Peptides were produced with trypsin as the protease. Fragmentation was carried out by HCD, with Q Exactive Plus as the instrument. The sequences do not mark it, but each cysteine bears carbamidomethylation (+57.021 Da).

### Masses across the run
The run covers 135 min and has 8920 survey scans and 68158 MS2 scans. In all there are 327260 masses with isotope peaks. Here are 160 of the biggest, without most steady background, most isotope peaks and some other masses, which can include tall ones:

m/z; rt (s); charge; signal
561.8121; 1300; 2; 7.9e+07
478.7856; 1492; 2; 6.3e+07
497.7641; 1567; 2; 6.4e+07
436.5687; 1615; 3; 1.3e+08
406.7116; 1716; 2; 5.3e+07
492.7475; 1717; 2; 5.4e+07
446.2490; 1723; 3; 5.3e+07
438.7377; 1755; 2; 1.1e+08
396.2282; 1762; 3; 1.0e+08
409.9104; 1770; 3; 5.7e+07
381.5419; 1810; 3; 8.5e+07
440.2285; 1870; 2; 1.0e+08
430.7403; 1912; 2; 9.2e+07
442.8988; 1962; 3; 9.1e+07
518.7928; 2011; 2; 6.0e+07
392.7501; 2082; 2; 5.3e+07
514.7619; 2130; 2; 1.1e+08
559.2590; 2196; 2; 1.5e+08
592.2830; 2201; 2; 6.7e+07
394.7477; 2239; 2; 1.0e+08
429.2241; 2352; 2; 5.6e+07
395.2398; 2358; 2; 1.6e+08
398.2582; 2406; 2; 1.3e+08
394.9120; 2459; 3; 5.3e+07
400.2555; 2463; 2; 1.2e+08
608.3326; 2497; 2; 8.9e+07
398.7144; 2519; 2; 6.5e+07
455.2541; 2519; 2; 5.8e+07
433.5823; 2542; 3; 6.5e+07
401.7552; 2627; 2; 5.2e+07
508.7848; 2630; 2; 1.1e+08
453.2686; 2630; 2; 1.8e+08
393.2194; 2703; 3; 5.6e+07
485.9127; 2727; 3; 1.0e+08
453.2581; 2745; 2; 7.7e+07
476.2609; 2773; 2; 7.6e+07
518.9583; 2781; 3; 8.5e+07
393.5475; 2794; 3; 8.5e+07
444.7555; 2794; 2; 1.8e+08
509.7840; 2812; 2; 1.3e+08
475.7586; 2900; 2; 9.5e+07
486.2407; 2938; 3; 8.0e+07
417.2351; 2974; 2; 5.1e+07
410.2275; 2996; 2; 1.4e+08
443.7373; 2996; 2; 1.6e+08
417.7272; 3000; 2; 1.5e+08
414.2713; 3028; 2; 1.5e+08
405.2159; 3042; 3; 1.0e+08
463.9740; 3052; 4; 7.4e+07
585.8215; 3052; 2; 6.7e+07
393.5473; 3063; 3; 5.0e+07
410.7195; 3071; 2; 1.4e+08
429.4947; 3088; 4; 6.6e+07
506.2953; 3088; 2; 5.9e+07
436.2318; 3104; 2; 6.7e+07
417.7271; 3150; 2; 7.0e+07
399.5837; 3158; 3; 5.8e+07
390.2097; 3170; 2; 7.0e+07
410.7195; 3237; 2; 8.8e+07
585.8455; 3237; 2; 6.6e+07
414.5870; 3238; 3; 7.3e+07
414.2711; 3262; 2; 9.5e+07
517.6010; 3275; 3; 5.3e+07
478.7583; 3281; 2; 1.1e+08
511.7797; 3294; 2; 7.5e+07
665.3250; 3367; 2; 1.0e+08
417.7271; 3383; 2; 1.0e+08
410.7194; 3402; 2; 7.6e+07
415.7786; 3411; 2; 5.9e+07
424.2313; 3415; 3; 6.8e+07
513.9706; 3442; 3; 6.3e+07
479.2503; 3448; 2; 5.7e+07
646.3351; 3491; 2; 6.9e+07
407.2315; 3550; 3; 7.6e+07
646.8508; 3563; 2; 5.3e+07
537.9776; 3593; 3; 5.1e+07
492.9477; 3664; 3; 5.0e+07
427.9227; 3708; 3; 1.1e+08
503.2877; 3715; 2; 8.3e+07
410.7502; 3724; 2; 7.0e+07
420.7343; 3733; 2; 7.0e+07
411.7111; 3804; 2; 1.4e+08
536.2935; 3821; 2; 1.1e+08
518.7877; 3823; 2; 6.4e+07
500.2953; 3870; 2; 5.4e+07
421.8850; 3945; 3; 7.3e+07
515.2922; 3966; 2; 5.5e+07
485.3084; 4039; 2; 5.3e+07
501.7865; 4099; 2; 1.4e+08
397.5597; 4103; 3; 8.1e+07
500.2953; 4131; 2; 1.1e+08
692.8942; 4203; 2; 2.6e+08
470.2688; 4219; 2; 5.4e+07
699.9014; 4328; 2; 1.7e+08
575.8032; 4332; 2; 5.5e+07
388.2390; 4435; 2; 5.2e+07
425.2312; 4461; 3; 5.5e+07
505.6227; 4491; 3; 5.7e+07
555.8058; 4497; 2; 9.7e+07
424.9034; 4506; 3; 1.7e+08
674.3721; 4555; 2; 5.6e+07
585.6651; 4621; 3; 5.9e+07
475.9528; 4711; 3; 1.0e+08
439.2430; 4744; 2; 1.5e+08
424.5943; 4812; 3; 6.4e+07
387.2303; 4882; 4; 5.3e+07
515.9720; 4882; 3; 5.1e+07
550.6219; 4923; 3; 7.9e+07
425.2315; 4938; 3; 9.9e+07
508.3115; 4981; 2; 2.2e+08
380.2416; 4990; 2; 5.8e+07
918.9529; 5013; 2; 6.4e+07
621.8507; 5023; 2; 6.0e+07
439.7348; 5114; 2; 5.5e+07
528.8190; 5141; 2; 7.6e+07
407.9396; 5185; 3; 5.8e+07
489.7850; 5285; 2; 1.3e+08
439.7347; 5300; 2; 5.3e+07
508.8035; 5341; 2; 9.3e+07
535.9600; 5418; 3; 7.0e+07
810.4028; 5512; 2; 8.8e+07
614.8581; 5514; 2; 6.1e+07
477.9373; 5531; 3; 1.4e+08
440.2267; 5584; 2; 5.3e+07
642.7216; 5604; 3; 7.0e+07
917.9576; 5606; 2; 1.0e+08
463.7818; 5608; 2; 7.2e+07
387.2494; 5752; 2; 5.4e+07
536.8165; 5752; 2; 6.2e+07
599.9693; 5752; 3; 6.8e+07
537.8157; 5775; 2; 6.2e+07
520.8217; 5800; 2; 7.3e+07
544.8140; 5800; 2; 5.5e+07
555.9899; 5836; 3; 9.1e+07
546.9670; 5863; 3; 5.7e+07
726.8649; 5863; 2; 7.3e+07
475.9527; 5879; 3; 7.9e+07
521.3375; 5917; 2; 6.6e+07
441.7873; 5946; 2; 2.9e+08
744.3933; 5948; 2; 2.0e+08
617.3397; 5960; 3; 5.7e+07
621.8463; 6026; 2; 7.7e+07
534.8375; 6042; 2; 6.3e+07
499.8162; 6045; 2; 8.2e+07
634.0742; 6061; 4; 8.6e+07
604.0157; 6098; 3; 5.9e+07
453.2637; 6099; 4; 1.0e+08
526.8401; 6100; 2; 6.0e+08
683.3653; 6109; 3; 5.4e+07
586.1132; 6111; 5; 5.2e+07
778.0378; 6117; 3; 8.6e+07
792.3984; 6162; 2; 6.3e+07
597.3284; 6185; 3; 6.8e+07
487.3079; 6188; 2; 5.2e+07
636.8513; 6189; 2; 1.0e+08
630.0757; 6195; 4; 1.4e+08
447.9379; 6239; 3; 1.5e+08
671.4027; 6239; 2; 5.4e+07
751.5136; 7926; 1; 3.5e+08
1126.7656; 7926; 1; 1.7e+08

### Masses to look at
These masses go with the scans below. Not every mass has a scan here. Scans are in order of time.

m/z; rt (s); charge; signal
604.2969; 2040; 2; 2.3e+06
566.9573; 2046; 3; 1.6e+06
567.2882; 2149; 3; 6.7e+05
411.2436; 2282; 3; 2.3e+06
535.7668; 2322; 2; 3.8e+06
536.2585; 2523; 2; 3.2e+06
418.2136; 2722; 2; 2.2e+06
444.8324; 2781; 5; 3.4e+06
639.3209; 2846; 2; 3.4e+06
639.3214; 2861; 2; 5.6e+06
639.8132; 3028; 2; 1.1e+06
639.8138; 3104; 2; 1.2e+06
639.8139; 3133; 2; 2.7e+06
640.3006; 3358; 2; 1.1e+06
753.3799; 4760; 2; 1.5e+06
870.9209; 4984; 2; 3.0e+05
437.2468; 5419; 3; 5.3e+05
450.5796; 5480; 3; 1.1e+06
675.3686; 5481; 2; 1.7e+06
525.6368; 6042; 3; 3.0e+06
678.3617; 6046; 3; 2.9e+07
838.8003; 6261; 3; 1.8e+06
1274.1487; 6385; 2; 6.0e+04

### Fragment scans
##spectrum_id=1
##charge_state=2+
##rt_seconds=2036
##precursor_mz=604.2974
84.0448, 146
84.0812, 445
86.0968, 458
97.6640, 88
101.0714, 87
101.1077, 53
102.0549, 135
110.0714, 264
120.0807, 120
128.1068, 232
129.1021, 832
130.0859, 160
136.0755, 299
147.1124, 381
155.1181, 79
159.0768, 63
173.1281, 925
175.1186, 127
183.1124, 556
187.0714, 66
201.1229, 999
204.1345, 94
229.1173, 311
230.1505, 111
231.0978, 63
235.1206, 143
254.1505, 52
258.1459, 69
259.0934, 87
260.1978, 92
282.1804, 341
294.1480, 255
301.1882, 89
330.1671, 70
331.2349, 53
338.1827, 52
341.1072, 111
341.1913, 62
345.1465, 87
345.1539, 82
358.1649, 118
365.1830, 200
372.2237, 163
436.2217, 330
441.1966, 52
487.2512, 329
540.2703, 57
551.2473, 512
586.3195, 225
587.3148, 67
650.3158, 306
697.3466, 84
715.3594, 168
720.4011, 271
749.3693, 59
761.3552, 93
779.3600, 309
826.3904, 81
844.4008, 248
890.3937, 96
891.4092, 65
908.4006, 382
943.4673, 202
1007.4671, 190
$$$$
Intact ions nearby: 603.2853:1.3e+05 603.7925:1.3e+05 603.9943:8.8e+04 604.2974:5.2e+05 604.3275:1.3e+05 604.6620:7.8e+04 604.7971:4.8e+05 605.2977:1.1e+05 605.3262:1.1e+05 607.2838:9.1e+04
Assignment: VTVEEVN[Deamidated]AAM[Oxidation]K, 99%
Peak identities: y1 147.11, y2 294.15, y3 365.18, y4 436.22, y5 551.25, y6 650.32, y7 779.36, y8 908.40, y9 1007.47, b2 201.12, y1-H2O 129.10, y1-NH3 130.09, y2-CH4SO 230.15, y3-CH4SO 301.19, y4-CH4SO 372.22, y5-CH4SO 487.25, y6-CH4SO 586.32, y7-CH4SO 715.36, y7-H2O 761.36, y8-CH4SO 844.40, y8-H2O 890.39, y9-CH4SO 943.47, b2-H2O 183.11, b3-H2O 282.18, b5-H2O 540.27, a2 173.13, internal-N[Deamidated]A-CO 159.08, internal-N[Deamidated]A 187.07, internal-VE 229.12, internal-EE-CO 231.10, internal-EE 259.09, internal-TVE 330.17, E-H2O immonium 84.04, K-NH3 immonium 84.08, K immonium 101.11, E immonium 102.05

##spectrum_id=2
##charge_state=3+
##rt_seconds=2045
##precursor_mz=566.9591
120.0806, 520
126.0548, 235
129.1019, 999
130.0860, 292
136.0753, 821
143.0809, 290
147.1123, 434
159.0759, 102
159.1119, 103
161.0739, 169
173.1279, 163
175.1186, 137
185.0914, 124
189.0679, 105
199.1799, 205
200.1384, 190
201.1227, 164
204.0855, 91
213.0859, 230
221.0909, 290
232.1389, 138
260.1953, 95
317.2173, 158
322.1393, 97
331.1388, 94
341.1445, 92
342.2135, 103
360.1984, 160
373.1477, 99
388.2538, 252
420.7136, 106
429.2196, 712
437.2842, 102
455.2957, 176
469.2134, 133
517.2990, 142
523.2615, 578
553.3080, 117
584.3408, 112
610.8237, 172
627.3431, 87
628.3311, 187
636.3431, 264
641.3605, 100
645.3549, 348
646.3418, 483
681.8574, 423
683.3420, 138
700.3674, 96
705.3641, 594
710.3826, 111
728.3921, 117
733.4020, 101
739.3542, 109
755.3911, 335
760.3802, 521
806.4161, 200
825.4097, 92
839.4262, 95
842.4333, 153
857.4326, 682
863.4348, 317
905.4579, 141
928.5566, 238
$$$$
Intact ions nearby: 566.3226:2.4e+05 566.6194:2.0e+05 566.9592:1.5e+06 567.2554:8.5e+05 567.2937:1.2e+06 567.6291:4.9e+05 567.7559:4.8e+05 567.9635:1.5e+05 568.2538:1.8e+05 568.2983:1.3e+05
Assignment: AAAKIEGSNPDQEAGIK, 99%
Peak identities: y1 147.11, y2 260.20, y3 317.22, y3²⁺ 159.11, y4 388.25, y5 517.30, y6 645.35, y7 760.38, y8 857.43, y8²⁺ 429.22, b2 143.08, b4 342.21, b5 455.30, b6 584.34, b7 641.36, b8 728.39, b9 842.43, y1-H2O 129.10, y1-NH3 130.09, y6-H2O 627.34, y6-NH3 628.33, y8-H2O 839.43, b5-H2O 437.28, b8-H2O 710.38, b9-NH3 825.41, internal-PDQ 341.14

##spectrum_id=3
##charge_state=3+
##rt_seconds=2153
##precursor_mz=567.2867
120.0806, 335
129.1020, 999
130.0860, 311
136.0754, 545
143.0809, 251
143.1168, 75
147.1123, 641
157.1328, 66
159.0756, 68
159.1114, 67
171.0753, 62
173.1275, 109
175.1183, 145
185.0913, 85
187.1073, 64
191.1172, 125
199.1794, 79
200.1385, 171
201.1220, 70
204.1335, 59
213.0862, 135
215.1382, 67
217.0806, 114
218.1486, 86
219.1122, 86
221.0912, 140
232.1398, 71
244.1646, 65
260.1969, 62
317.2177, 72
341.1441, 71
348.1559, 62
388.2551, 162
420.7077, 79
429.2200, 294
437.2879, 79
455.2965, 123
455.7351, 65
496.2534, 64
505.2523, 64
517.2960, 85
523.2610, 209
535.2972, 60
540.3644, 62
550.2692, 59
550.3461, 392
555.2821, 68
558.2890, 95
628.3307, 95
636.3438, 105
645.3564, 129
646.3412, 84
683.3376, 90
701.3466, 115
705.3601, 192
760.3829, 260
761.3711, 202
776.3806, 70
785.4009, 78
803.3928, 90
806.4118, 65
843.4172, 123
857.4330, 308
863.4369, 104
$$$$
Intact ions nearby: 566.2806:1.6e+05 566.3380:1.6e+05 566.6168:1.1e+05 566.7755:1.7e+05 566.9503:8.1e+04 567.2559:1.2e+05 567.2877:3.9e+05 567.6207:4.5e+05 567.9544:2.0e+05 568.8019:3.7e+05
Compared with scan 2, the neutral mass is about 0.98 Da heavier. Recurring here: that scan's y3, y3²⁺, y4, y5, y6, y7, y8 and y8²⁺. Shifted by that mass: scan 2's b9 to 843.42.
Assignment: AAAKIEGSN[Deamidated]PDQEAGIK, 95%
Peak identities: y1 147.11, y2 260.20, y3 317.22, y3²⁺ 159.11, y4 388.26, y5 517.30, y6 645.36, y7 760.38, y8 857.43, y8²⁺ 429.22, b2 143.08, b5 455.30, b9 843.42, y1-H2O 129.10, y1-NH3 130.09, y6-NH3 628.33, y8-NH3²⁺ 420.71, b5-H2O 437.29, internal-PDQ 341.14

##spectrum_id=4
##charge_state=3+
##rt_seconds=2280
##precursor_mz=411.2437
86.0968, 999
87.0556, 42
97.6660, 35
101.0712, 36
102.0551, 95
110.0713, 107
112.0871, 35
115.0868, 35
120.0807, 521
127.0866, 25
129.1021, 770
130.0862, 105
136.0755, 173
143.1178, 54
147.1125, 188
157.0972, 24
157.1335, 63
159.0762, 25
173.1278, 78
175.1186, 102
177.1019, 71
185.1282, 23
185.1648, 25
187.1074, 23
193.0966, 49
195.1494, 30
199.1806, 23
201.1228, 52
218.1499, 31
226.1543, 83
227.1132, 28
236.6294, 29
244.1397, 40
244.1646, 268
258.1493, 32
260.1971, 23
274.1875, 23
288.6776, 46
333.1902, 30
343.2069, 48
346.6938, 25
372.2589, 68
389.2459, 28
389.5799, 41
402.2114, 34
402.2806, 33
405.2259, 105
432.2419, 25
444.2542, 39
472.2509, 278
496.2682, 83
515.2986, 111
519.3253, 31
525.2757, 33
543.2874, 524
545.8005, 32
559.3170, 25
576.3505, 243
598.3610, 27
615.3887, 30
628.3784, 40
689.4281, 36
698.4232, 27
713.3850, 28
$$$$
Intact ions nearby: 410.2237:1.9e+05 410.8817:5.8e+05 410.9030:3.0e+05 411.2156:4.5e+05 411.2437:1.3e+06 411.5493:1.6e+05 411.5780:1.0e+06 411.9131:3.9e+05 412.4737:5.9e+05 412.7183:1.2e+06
Assignment: SRVEALGFKPK, 99%
Peak identities: y1 147.11, y2 244.16, y3 372.26, y4 519.33, y5 576.35, y5²⁺ 288.68, y6 689.43, b2 244.14, b3 343.21, b4 472.25, b4²⁺ 236.63, b5 543.29, b7 713.39, y1-H2O 129.10, y1-NH3 130.09, y2-H2O 226.15, y5-NH3 559.32, b2-NH3 227.11, b5-H2O 525.28, a4 444.25, internal-AL-CO 157.13, internal-AL 185.13, internal-GFK 333.19, L/I immonium 86.10, E immonium 102.06, R-NH3 immonium 112.09, F immonium 120.08

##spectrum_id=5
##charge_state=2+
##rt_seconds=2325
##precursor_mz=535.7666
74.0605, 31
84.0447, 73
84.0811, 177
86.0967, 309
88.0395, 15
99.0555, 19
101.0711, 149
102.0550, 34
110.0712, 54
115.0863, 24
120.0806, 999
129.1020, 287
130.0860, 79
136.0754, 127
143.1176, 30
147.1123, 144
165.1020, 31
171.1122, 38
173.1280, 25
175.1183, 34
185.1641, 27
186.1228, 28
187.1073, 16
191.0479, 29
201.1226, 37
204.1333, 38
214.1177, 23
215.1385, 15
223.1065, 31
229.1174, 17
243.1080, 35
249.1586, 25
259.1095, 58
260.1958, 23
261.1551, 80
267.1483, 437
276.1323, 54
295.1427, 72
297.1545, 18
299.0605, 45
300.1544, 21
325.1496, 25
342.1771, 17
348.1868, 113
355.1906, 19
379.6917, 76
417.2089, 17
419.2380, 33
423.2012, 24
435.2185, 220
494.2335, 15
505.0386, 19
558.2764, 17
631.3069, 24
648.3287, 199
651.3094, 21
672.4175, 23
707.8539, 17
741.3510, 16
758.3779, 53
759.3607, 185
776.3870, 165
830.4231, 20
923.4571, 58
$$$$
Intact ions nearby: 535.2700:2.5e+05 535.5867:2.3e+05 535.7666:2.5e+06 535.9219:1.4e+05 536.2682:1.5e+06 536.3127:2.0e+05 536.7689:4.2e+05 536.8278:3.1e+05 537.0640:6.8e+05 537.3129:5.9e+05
Assignment: FFQNVSSGGK, 99%
Peak identities: y1 147.11, y2 204.13, y3 261.16, y4 348.19, y5 435.22, y7 648.33, y8 776.39, y9 923.46, b2 295.14, b3 423.20, y1-H2O 129.10, y1-NH3 130.09, y2-H2O 186.12, y2-NH3 187.11, y5-H2O 417.21, y7-NH3 631.31, y8-H2O 758.38, y8-NH3 759.36, y8-H2O²⁺ 379.69, a2 267.15, internal-NV 214.12, internal-QN 243.11, internal-FQ 276.13, internal-QNV 342.18, Q-NH3 immonium 84.04, K-NH3 immonium 84.08, Q immonium 101.07, F immonium 120.08

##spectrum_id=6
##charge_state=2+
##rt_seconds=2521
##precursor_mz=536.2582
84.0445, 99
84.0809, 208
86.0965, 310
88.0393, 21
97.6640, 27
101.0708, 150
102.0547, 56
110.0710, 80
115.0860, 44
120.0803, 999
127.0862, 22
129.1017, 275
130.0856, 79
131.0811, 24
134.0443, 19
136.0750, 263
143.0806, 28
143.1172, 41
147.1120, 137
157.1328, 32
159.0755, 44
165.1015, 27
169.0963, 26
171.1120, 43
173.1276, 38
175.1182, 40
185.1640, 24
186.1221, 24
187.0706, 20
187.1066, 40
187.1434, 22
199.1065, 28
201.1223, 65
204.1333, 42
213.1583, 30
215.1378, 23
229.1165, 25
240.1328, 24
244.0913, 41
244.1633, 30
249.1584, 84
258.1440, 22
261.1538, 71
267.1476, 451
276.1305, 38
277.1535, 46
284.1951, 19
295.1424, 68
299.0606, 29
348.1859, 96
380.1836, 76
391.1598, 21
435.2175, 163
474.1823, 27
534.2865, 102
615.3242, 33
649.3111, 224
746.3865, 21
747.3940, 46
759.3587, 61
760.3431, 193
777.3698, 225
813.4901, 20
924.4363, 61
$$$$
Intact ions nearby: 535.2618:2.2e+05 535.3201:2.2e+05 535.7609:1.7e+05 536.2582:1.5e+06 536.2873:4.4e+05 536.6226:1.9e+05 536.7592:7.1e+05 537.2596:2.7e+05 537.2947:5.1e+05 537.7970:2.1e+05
Relative to scan 5, this peptide measures about 0.98 Da heavier. Recurring here: scan 5's b2, y1, y2, y3, y4 and y5. Moved by the same mass: scan 5's y7 to 649.31, y8 to 777.37, y9 to 924.44.
Assignment: FFQN[Deamidated]VSSGGK, 99%
Peak identities: y1 147.11, y2 204.13, y3 261.15, y4 348.19, y5 435.22, y6 534.29, y7 649.31, y8 777.37, y9 924.44, b2 295.14, y1-H2O 129.10, y1-NH3 130.09, y2-H2O 186.12, y2-NH3 187.11, y8-H2O 759.36, y8-NH3 760.34, y8-H2O²⁺ 380.18, a2 267.15, internal-QN[Deamidated] 244.09, internal-FQ 276.13, internal-FQN[Deamidated] 391.16, Q-NH3 immonium 84.04, K-NH3 immonium 84.08, Q immonium 101.07, F immonium 120.08

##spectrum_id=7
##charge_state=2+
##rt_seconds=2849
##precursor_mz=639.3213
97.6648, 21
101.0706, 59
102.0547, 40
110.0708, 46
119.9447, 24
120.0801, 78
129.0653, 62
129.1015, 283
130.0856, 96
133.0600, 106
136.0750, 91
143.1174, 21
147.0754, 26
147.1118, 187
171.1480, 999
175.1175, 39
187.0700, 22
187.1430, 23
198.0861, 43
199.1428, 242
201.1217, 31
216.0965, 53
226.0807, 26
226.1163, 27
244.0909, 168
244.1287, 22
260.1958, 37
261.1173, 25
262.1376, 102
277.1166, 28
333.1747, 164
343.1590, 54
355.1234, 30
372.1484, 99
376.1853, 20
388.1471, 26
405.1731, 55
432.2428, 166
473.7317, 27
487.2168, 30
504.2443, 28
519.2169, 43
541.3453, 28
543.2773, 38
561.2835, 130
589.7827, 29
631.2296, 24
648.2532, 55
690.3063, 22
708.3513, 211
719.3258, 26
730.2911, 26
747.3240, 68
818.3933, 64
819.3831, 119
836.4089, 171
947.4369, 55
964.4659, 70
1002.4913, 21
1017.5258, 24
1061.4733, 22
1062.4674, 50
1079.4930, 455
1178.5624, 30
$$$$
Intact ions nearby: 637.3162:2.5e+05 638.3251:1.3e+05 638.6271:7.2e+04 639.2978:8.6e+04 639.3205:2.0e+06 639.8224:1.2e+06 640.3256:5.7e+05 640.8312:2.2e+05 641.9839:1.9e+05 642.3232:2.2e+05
Assignment: VVDQQFEVADK, 99%
Peak identities: y1 147.11, y2 262.14, y3 333.17, y4 432.24, y5 561.28, y6 708.35, y7 836.41, y8 964.47, y9 1079.49, y10 1178.56, y10²⁺ 589.78, b2 199.14, y1-H2O 129.10, y1-NH3 130.09, y2-H2O 244.13, y5-H2O 543.28, y7-H2O 818.39, y7-NH3 819.38, y8-NH3 947.44, y8-H2O²⁺ 473.73, y9-H2O 1061.47, y9-NH3 1062.47, a2 171.15, internal-AD 187.07, internal-DQ-CO 216.10, internal-DQ 244.09, internal-FE 277.12, internal-VDQ 343.16, internal-DQQ 372.15, internal-FEV 376.19, internal-QFE 405.17, internal-QFEV 504.24, internal-DQQF 519.22, Q immonium 101.07, E immonium 102.05, F immonium 120.08

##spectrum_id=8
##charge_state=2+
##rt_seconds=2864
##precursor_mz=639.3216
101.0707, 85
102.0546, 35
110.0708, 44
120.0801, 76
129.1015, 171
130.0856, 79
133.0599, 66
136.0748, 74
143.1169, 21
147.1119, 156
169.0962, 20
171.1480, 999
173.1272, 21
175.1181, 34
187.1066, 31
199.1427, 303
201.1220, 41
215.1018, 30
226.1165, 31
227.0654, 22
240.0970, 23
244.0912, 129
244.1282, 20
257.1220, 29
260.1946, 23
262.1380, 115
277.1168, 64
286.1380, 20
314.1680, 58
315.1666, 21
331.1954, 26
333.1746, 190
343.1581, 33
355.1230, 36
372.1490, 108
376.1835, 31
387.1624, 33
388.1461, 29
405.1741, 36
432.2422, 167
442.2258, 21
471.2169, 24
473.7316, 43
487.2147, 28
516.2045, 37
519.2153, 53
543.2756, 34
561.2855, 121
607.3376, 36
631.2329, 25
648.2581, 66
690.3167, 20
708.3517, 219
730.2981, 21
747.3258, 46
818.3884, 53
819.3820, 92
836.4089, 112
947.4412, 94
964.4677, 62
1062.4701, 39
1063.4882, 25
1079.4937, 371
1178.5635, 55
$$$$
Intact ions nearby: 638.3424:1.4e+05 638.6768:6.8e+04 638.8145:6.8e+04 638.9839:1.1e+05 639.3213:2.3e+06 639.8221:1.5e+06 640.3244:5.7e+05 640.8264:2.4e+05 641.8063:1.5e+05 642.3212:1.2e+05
Same precursor as scan 7 and at about the same time. Shared peaks include scan 7's y3, y4, y5, y6, y7, y8, y9 and y10.
Assignment: VVDQQFEVADK, 99%
Peak identities: y1 147.11, y2 262.14, y3 333.17, y4 432.24, y5 561.29, y6 708.35, y7 836.41, y8 964.47, y9 1079.49, y10 1178.56, b2 199.14, b3 314.17, b4 442.23, y1-H2O 129.10, y1-NH3 130.09, y2-H2O 244.13, y3-H2O 315.17, y5-H2O 543.28, y7-NH3 819.38, y8-NH3 947.44, y8-H2O²⁺ 473.73, y9-NH3 1062.47, a2 171.15, internal-VD-CO 187.11, internal-VD 215.10, internal-DQ 244.09, internal-QQ 257.12, internal-FE 277.12, internal-VAD 286.14, internal-VDQ 343.16, internal-DQQ 372.15, internal-FEV 376.18, internal-QFE-H2O 387.16, internal-QFE 405.17, internal-VDQQ 471.22, internal-DQQF 519.22, Q immonium 101.07, E immonium 102.05, F immonium 120.08

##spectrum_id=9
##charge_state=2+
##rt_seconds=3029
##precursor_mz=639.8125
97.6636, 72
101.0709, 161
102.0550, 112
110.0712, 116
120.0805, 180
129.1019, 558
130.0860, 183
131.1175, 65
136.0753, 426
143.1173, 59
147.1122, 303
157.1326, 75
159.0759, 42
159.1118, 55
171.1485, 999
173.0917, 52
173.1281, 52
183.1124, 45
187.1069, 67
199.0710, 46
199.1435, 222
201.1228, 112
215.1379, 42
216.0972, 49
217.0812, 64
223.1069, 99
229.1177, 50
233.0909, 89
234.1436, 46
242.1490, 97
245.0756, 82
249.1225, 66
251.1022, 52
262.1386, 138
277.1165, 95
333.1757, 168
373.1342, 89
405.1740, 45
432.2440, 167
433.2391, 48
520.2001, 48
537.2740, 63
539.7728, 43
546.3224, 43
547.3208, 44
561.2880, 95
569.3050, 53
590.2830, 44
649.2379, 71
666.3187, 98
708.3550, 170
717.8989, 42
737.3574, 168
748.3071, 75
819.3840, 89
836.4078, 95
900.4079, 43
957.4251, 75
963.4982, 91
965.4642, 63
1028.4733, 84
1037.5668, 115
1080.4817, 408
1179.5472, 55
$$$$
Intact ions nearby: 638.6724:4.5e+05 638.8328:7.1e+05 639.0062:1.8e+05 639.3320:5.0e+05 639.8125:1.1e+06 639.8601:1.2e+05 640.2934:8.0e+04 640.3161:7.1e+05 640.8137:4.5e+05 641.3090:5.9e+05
Against scan 8, this peptide measures about 0.98 Da heavier. The peaks in common include scan 8's b2, y1, y2, y3, y4, y5, y6 and y7. Shifted by that mass: that scan's y9 to 1080.48, y10 to 1179.55.
Assignment: VVDQ[Deamidated]QFEVADK, 95%
Peak identities: y1 147.11, y2 262.14, y3 333.18, y4 432.24, y5 561.29, y6 708.36, y7 836.41, y9 1080.48, y10 1179.55, y10²⁺ 590.28, b2 199.14, y1-H2O 129.10, y1-NH3 130.09, y7-NH3 819.38, a2 171.15, internal-EV-CO 201.12, internal-DQ[Deamidated]-CO 217.08, internal-EV 229.12, internal-DQ[Deamidated] 245.08, internal-FE-CO 249.12, internal-FE 277.12, internal-DQ[Deamidated]Q 373.13, internal-Q[Deamidated]QF 405.17, internal-DQ[Deamidated]QF 520.20, Q immonium 101.07, E immonium 102.06, F immonium 120.08

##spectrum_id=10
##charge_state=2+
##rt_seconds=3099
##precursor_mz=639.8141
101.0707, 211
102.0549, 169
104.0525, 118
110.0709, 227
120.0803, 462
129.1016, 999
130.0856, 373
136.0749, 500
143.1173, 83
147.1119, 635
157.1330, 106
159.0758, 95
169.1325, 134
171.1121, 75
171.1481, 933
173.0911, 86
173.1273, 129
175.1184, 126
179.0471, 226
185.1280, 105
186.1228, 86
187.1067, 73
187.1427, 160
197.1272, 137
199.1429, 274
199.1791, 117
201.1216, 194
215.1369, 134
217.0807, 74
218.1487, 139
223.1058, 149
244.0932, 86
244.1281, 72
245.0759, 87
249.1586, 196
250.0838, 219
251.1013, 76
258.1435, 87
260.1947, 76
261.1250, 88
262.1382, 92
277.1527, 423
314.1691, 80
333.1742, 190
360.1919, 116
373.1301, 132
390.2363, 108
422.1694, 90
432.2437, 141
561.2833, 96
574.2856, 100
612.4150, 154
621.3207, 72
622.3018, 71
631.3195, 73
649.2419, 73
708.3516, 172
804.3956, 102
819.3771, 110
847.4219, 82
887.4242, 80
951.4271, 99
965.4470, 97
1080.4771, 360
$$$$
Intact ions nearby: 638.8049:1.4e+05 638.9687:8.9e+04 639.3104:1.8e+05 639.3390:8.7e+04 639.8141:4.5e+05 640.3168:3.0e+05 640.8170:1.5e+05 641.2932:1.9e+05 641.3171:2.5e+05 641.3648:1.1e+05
Same precursor as scan 9. Shared peaks include scan 9's b2, y1, y2, y3, y4, y5, y6 and y9.
Assignment: VVDQ[Deamidated]QFEVADK, 60%; or VVDQQ[Deamidated]FEVADK, 40%
Peak identities (best match): y1 147.11, y2 262.14, y3 333.17, y4 432.24, y5 561.28, y6 708.35, y8 965.45, y9 1080.48, b2 199.14, b3 314.17, y1-H2O 129.10, y1-NH3 130.09, y2-H2O 244.13, y7-NH3 819.38, a2 171.15, internal-DQ[Deamidated]Q 373.13, Q immonium 101.07, E immonium 102.05, F immonium 120.08

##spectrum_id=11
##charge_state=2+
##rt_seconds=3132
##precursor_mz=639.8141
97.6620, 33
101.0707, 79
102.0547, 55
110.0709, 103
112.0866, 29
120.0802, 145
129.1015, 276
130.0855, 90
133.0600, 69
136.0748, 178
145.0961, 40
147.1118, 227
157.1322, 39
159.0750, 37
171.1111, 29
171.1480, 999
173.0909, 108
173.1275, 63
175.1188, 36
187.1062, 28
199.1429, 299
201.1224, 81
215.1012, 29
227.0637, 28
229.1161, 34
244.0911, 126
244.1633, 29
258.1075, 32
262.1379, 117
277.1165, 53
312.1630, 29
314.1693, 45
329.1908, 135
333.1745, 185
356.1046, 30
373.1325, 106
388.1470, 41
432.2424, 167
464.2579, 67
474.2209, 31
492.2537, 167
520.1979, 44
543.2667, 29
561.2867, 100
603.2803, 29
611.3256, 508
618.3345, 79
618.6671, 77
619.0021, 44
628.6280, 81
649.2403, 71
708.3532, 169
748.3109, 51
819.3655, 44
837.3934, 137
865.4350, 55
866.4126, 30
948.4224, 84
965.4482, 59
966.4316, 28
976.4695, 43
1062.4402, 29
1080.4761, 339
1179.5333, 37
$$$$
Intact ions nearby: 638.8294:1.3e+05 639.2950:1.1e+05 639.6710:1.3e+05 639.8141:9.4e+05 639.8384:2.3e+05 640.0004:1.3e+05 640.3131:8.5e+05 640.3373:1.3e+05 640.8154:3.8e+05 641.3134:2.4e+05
The same precursor as scan 9, but 2 min later. A modification may sit on another residue here, which would move the fragments between the two sites. The peaks in common include that scan's b2, y1, y2, y3, y4, y5, y6 and y9.
Assignment: VVDQQ[Deamidated]FEVADK, 99%
Peak identities: y1 147.11, y2 262.14, y3 333.17, y4 432.24, y5 561.29, y6 708.35, y7 837.39, y8 965.45, y9 1080.48, b2 199.14, b3 314.17, y1-H2O 129.10, y1-NH3 130.09, y8-NH3 948.42, y8-H2O²⁺ 474.22, a2 171.15, internal-VA 171.11, internal-VD-CO 187.11, internal-EV-CO 201.12, internal-VD 215.10, internal-EV 229.12, internal-DQ 244.09, internal-QQ[Deamidated] 258.11, internal-Q[Deamidated]F 277.12, internal-DQQ[Deamidated] 373.13, internal-DQQ[Deamidated]F 520.20, Q immonium 101.07, E immonium 102.05, F immonium 120.08

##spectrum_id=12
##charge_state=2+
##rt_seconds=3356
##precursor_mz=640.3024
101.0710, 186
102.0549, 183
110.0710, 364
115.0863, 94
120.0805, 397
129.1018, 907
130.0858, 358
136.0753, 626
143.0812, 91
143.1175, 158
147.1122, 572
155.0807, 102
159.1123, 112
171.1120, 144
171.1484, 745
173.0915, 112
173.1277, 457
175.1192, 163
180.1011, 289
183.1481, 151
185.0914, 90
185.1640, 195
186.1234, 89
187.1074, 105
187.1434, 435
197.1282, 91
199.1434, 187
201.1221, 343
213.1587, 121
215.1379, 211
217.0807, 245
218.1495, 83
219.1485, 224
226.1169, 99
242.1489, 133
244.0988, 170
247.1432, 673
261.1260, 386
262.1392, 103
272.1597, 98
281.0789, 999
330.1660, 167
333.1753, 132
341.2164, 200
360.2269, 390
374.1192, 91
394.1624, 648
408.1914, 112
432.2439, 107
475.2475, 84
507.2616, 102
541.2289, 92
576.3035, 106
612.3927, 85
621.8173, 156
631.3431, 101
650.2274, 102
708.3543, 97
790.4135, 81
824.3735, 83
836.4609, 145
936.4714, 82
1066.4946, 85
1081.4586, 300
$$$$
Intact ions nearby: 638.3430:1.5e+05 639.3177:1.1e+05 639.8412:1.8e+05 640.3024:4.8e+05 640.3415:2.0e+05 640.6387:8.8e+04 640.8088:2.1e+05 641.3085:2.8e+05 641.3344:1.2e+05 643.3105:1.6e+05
Compared with scan 11, this peptide measures about 0.98 Da heavier. The peaks in common include that scan's b2, y1, y2, y3, y4 and y6. Shifted by that mass: that scan's y9 to 1081.46.
Assignment: VVDQ[Deamidated]Q[Deamidated]FEVADK, 90%
Peak identities: y1 147.11, y2 262.14, y3 333.18, y4 432.24, y6 708.35, y9 1081.46, b2 199.14, y1-H2O 129.10, y1-NH3 130.09, a2 171.15, internal-DQ[Deamidated]Q[Deamidated] 374.12, E immonium 102.05, F immonium 120.08

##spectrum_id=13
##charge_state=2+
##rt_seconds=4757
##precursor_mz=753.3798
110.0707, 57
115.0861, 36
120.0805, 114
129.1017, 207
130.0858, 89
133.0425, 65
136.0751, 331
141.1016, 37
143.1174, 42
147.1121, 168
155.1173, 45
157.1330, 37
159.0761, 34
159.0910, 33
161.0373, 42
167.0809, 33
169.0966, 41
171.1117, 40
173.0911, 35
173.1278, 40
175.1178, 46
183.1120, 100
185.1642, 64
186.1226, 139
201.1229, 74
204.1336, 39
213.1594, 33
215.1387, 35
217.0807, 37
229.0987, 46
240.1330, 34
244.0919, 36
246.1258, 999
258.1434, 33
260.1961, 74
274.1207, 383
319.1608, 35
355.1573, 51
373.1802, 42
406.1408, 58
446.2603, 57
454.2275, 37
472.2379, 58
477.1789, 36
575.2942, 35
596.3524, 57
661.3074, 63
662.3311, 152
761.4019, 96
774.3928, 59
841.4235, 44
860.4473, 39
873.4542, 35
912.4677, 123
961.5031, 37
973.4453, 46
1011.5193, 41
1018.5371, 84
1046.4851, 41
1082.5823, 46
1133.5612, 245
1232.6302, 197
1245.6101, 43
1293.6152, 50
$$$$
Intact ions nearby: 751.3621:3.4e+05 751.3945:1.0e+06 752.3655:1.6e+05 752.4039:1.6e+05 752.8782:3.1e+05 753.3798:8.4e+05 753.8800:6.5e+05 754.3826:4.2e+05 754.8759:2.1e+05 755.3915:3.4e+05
Assignment: CIVDGTVVSEADLK, 99%
Peak identities: y1 147.11, y2 260.20, y4 446.26, y5 575.29, y6 662.33, y7 761.40, y10 1018.54, y11 1133.56, y12 1232.63, b2 274.12, y1-H2O 129.10, y1-NH3 130.09, a1 133.04, a2 246.13, internal-GT 159.08, internal-TV-CO 173.13, internal-TV-H2O 183.11, internal-IV-CO 185.16, internal-TV 201.12, internal-IV 213.16, internal-SE 217.08, internal-GTV-H2O 240.13, internal-GTV 258.14

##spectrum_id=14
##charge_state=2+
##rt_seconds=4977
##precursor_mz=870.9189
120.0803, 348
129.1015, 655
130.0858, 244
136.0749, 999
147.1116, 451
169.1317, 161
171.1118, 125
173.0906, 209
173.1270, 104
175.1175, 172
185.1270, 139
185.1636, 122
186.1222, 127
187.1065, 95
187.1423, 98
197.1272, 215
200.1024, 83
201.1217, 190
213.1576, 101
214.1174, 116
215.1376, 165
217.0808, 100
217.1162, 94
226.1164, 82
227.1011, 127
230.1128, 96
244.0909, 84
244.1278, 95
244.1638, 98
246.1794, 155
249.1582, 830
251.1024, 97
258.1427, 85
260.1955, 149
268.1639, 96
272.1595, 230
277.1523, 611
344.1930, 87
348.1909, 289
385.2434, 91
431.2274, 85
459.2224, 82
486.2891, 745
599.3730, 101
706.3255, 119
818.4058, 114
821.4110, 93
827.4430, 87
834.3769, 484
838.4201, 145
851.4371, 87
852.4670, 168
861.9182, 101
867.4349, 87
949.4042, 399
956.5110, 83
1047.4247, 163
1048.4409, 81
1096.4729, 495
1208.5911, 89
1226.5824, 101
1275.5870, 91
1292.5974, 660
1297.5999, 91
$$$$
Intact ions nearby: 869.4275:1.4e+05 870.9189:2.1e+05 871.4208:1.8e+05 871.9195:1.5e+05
Assignment: YIATPVFDGASEEDVK, 99%
Peak identities: y1 147.11, y2 246.18, y6 706.33, y8 834.38, y9 949.40, y10 1096.47, y12 1292.60, b2 277.15, b3 348.19, y1-H2O 129.10, y1-NH3 130.09, b4-H2O 431.23, a2 249.16, internal-PV-CO 169.13, internal-AT 173.09, internal-IA 185.13, internal-PV 197.13, internal-SE 217.08, internal-DGA 244.09, internal-PVF 344.19, internal-PVFD 459.22, F immonium 120.08, Y immonium 136.07

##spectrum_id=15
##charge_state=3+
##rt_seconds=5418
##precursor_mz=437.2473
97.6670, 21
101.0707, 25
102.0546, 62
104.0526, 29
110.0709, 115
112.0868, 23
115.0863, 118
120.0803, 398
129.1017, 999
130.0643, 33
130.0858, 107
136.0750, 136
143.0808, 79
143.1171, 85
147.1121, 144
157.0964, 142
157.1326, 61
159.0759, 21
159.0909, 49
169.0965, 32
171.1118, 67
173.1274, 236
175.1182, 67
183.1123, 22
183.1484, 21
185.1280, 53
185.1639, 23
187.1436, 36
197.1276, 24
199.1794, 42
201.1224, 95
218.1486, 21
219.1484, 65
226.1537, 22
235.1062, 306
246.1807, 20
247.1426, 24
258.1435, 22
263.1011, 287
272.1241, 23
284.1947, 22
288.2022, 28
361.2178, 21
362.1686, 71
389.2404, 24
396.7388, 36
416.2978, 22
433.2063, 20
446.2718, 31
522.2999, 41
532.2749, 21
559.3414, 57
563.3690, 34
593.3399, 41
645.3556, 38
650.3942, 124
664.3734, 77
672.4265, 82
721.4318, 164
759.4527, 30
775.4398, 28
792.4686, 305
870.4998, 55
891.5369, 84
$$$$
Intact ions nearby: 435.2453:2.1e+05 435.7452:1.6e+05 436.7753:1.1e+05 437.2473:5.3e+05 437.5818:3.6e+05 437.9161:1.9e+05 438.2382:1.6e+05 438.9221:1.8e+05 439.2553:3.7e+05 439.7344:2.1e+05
Assignment: GVDFVAASFIRK, 99%
Peak identities: y1 147.11, y3 416.30, y4 563.37, y5 650.39, y6 721.43, y6²⁺ 361.22, y7 792.47, y7²⁺ 396.74, y8 891.54, y8²⁺ 446.27, b2 157.10, b3 272.12, y1-NH3 130.09, y7-NH3 775.44, a2 129.10, internal-AA-CO 115.09, internal-AA 143.08, internal-VA-CO 143.12, internal-AS 159.08, internal-VA 171.11, internal-FV-CO 219.15, internal-SF 235.11, internal-FV 247.14, internal-DF 263.10, internal-VDF 362.17, internal-DFVA 433.21, R-NH3 immonium 112.09, F immonium 120.08

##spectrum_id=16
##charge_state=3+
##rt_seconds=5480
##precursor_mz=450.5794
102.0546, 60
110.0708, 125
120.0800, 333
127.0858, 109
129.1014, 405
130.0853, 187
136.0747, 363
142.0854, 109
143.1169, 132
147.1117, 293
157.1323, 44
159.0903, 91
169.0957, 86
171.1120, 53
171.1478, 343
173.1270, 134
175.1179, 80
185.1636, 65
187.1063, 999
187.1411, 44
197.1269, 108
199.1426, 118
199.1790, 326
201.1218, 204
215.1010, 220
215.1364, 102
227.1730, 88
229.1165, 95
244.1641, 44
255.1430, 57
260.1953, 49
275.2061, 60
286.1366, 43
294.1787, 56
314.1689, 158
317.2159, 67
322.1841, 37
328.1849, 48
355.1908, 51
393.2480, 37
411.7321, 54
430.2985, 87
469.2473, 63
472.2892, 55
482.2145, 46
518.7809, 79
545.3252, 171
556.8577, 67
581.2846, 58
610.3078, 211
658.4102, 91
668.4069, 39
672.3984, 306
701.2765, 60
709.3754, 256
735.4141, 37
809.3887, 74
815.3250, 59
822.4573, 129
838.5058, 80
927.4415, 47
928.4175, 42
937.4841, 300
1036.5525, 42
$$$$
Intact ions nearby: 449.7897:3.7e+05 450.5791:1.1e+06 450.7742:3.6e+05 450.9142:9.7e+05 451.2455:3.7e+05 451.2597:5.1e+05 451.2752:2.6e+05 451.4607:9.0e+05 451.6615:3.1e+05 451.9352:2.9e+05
Assignment: DVVVDIVCFRK, 99%
Peak identities: y1 147.11, y4 610.31, y5 709.38, y5²⁺ 355.19, y6 822.46, y6²⁺ 411.73, y7 937.48, y7²⁺ 469.25, y8 1036.55, y8²⁺ 518.78, b2 215.10, b3 314.17, y1-H2O 129.10, y1-NH3 130.09, a2 187.11, internal-VDI 328.18, F immonium 120.08

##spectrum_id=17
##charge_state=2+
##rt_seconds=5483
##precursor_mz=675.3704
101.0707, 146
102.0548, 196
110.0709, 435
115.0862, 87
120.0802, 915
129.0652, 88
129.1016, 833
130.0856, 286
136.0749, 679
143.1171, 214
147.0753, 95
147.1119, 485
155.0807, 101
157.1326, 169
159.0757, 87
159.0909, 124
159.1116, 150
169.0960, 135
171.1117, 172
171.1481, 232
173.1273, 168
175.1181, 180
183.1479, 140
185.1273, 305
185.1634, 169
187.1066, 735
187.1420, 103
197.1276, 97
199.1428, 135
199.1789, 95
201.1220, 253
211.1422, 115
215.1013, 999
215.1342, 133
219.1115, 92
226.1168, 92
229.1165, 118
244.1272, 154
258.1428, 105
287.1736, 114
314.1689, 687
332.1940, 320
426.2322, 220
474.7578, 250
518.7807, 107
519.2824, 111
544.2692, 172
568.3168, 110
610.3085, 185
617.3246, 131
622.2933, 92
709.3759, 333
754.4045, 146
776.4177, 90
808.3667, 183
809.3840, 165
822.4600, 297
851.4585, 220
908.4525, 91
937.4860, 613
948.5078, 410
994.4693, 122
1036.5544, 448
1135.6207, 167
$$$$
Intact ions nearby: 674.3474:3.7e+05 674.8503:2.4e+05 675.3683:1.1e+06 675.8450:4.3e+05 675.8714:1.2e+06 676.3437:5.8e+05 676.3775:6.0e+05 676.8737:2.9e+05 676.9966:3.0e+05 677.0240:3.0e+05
The same neutral mass as scan 16, at another charge and at about the same time. Recurring here: scan 16's b3, y1, y4, y5, y6, y7, y8 and y8²⁺.
Assignment: DVVVDIVCFRK, 90%
Peak identities: y1 147.11, y4 610.31, y5 709.38, y6 822.46, y7 937.49, y8 1036.55, y8²⁺ 518.78, y9 1135.62, y9²⁺ 568.32, b2 215.10, b3 314.17, y1-H2O 129.10, y1-NH3 130.09, a2 187.11, internal-VV-CO 171.15, internal-VV 199.14, internal-DI-CO 201.12, internal-DI 229.12, F immonium 120.08, y8²⁺ 13C 519.28

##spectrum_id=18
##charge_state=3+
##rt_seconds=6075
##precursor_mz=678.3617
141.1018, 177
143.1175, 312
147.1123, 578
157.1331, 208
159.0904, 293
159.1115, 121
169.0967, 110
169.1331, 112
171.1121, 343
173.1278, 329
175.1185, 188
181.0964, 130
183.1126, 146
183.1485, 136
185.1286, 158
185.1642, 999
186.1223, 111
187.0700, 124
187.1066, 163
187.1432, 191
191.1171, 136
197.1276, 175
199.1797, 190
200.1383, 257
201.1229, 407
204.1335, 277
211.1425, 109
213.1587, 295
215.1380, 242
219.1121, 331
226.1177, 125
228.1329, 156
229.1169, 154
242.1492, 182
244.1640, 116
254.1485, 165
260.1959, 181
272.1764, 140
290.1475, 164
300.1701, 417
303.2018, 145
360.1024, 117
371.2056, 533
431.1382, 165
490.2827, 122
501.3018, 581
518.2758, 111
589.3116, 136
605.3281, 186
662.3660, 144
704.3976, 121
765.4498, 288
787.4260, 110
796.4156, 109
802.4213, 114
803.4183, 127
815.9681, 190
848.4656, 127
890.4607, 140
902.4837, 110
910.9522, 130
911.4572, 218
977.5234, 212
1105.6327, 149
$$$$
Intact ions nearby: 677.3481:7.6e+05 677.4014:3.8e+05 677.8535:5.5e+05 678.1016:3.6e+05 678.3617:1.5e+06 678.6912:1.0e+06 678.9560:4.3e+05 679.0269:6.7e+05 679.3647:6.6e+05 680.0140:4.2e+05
Assignment: LVN[Deamidated]DEAWVKDTFIPTVGK, 55%; or LVNDEAWVKDTFIPTVGK isolated at M+1, 35%
Peak identities (best match): y1 147.11, y2 204.13, y3 303.20, y5 501.30, y9 977.52, y16²⁺ 910.95, b2 213.16, y2-H2O 186.12, y2-NH3 187.11, y5-H2O²⁺ 242.15, a2 185.16, internal-N[Deamidated]DE 360.10, internal-N[Deamidated]DEA 431.14, W immonium 159.09, y16²⁺ 13C 911.46

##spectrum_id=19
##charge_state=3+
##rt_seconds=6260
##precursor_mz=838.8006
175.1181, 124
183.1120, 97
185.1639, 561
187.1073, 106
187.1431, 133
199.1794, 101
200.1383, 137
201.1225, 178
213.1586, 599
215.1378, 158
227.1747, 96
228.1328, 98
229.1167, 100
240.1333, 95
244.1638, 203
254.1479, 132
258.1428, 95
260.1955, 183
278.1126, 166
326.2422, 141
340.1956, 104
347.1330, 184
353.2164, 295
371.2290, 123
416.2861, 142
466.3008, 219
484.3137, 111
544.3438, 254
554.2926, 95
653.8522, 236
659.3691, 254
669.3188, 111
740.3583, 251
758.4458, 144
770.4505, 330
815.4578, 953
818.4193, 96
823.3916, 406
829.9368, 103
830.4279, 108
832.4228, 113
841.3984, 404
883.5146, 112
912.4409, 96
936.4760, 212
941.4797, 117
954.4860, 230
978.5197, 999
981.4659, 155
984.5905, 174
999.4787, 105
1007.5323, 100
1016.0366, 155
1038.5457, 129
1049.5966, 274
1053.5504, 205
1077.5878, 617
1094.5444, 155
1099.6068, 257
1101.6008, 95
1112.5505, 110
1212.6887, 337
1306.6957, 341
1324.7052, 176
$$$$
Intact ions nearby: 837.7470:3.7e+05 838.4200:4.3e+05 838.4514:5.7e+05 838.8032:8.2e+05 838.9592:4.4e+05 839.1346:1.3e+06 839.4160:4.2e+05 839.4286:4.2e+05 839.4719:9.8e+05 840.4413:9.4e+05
Assignment: VIISAPGGKDVDATIVYGVN[Deamidated]QGVLK, 95%
Peak identities: y2 260.20, y4 416.29, y5 544.34, y6 659.37, y8 815.46, y9 978.52, y10 1077.59, y20²⁺ 1016.04, b2 213.16, b3 326.24, b5 484.31, b14 1324.71, y20-NH3²⁺ 1007.53, b5-H2O 466.30, b14-H2O 1306.70, b14-H2O²⁺ 653.85, a2 185.16, internal-IS-H2O 183.11, internal-TI-CO 187.14, internal-II-CO 199.18, internal-IS 201.12, internal-TI 215.14, internal-II 227.17, internal-PGGK 340.20, internal-PGGKDV 554.29

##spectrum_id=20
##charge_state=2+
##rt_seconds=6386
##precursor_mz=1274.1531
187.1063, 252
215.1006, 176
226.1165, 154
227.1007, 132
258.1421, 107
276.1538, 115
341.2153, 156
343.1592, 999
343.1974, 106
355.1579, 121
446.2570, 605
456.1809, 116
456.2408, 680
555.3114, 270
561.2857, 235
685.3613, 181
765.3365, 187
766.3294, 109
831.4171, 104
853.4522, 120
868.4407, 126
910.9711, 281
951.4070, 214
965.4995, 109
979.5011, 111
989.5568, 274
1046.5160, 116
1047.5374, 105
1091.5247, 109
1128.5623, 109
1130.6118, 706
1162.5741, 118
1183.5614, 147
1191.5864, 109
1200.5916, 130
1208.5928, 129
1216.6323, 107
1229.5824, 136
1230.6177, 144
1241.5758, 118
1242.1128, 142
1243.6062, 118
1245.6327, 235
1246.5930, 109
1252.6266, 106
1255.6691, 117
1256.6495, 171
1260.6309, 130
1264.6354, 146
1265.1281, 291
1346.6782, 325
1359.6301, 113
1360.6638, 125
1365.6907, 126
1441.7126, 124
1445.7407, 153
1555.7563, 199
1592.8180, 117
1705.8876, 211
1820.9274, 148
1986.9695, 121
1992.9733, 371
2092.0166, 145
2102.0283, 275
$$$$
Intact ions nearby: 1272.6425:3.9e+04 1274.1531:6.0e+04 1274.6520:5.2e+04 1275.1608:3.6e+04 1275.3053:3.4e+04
Assignment: DVQLVGDDLFVTN[Deamidated]TQRLADGIEK, 98%
Peak identities: y2 276.15, y4 446.26, y5 561.29, y10 1130.61, y11 1245.63, y12 1346.68, y13 1445.74, y14 1592.82, y15 1705.89, y15²⁺ 853.45, y16 1820.93, y16²⁺ 910.97, y18 1992.97, y19 2092.02, y19²⁺ 1046.52, y22²⁺ 1216.63, b2 215.10, b3 343.16, b4 456.24, b5 555.31, b18 1986.97, b19 2102.03, y2-H2O 258.14, a2 187.11, prec-H2O²⁺ 1265.13, internal-VQL 341.22

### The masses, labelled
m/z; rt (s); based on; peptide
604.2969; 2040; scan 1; VTVEEVN[Deamidated]AAM[Oxidation]K
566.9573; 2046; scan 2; AAAKIEGSNPDQEAGIK
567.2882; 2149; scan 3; AAAKIEGSN[Deamidated]PDQEAGIK
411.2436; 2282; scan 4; SRVEALGFKPK
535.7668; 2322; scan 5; FFQNVSSGGK
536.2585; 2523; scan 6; FFQN[Deamidated]VSSGGK
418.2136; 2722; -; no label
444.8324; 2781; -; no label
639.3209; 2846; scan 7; VVDQQFEVADK
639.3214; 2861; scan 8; VVDQQFEVADK
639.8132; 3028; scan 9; VVDQ[Deamidated]QFEVADK
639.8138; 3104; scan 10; VVDQ[Deamidated]QFEVADK (site uncertain)
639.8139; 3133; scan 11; VVDQQ[Deamidated]FEVADK
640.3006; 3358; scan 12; VVDQ[Deamidated]Q[Deamidated]FEVADK
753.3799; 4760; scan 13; CIVDGTVVSEADLK
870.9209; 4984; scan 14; YIATPVFDGASEEDVK
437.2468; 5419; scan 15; GVDFVAASFIRK
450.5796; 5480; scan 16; DVVVDIVCFRK
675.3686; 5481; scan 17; DVVVDIVCFRK
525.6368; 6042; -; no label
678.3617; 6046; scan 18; LVN[Deamidated]DEAWVKDTFIPTVGK (uncertain)
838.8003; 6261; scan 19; VIISAPGGKDVDATIVYGVN[Deamidated]QGVLK
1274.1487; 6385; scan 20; DVQLVGDDLFVTN[Deamidated]TQRLADGIEK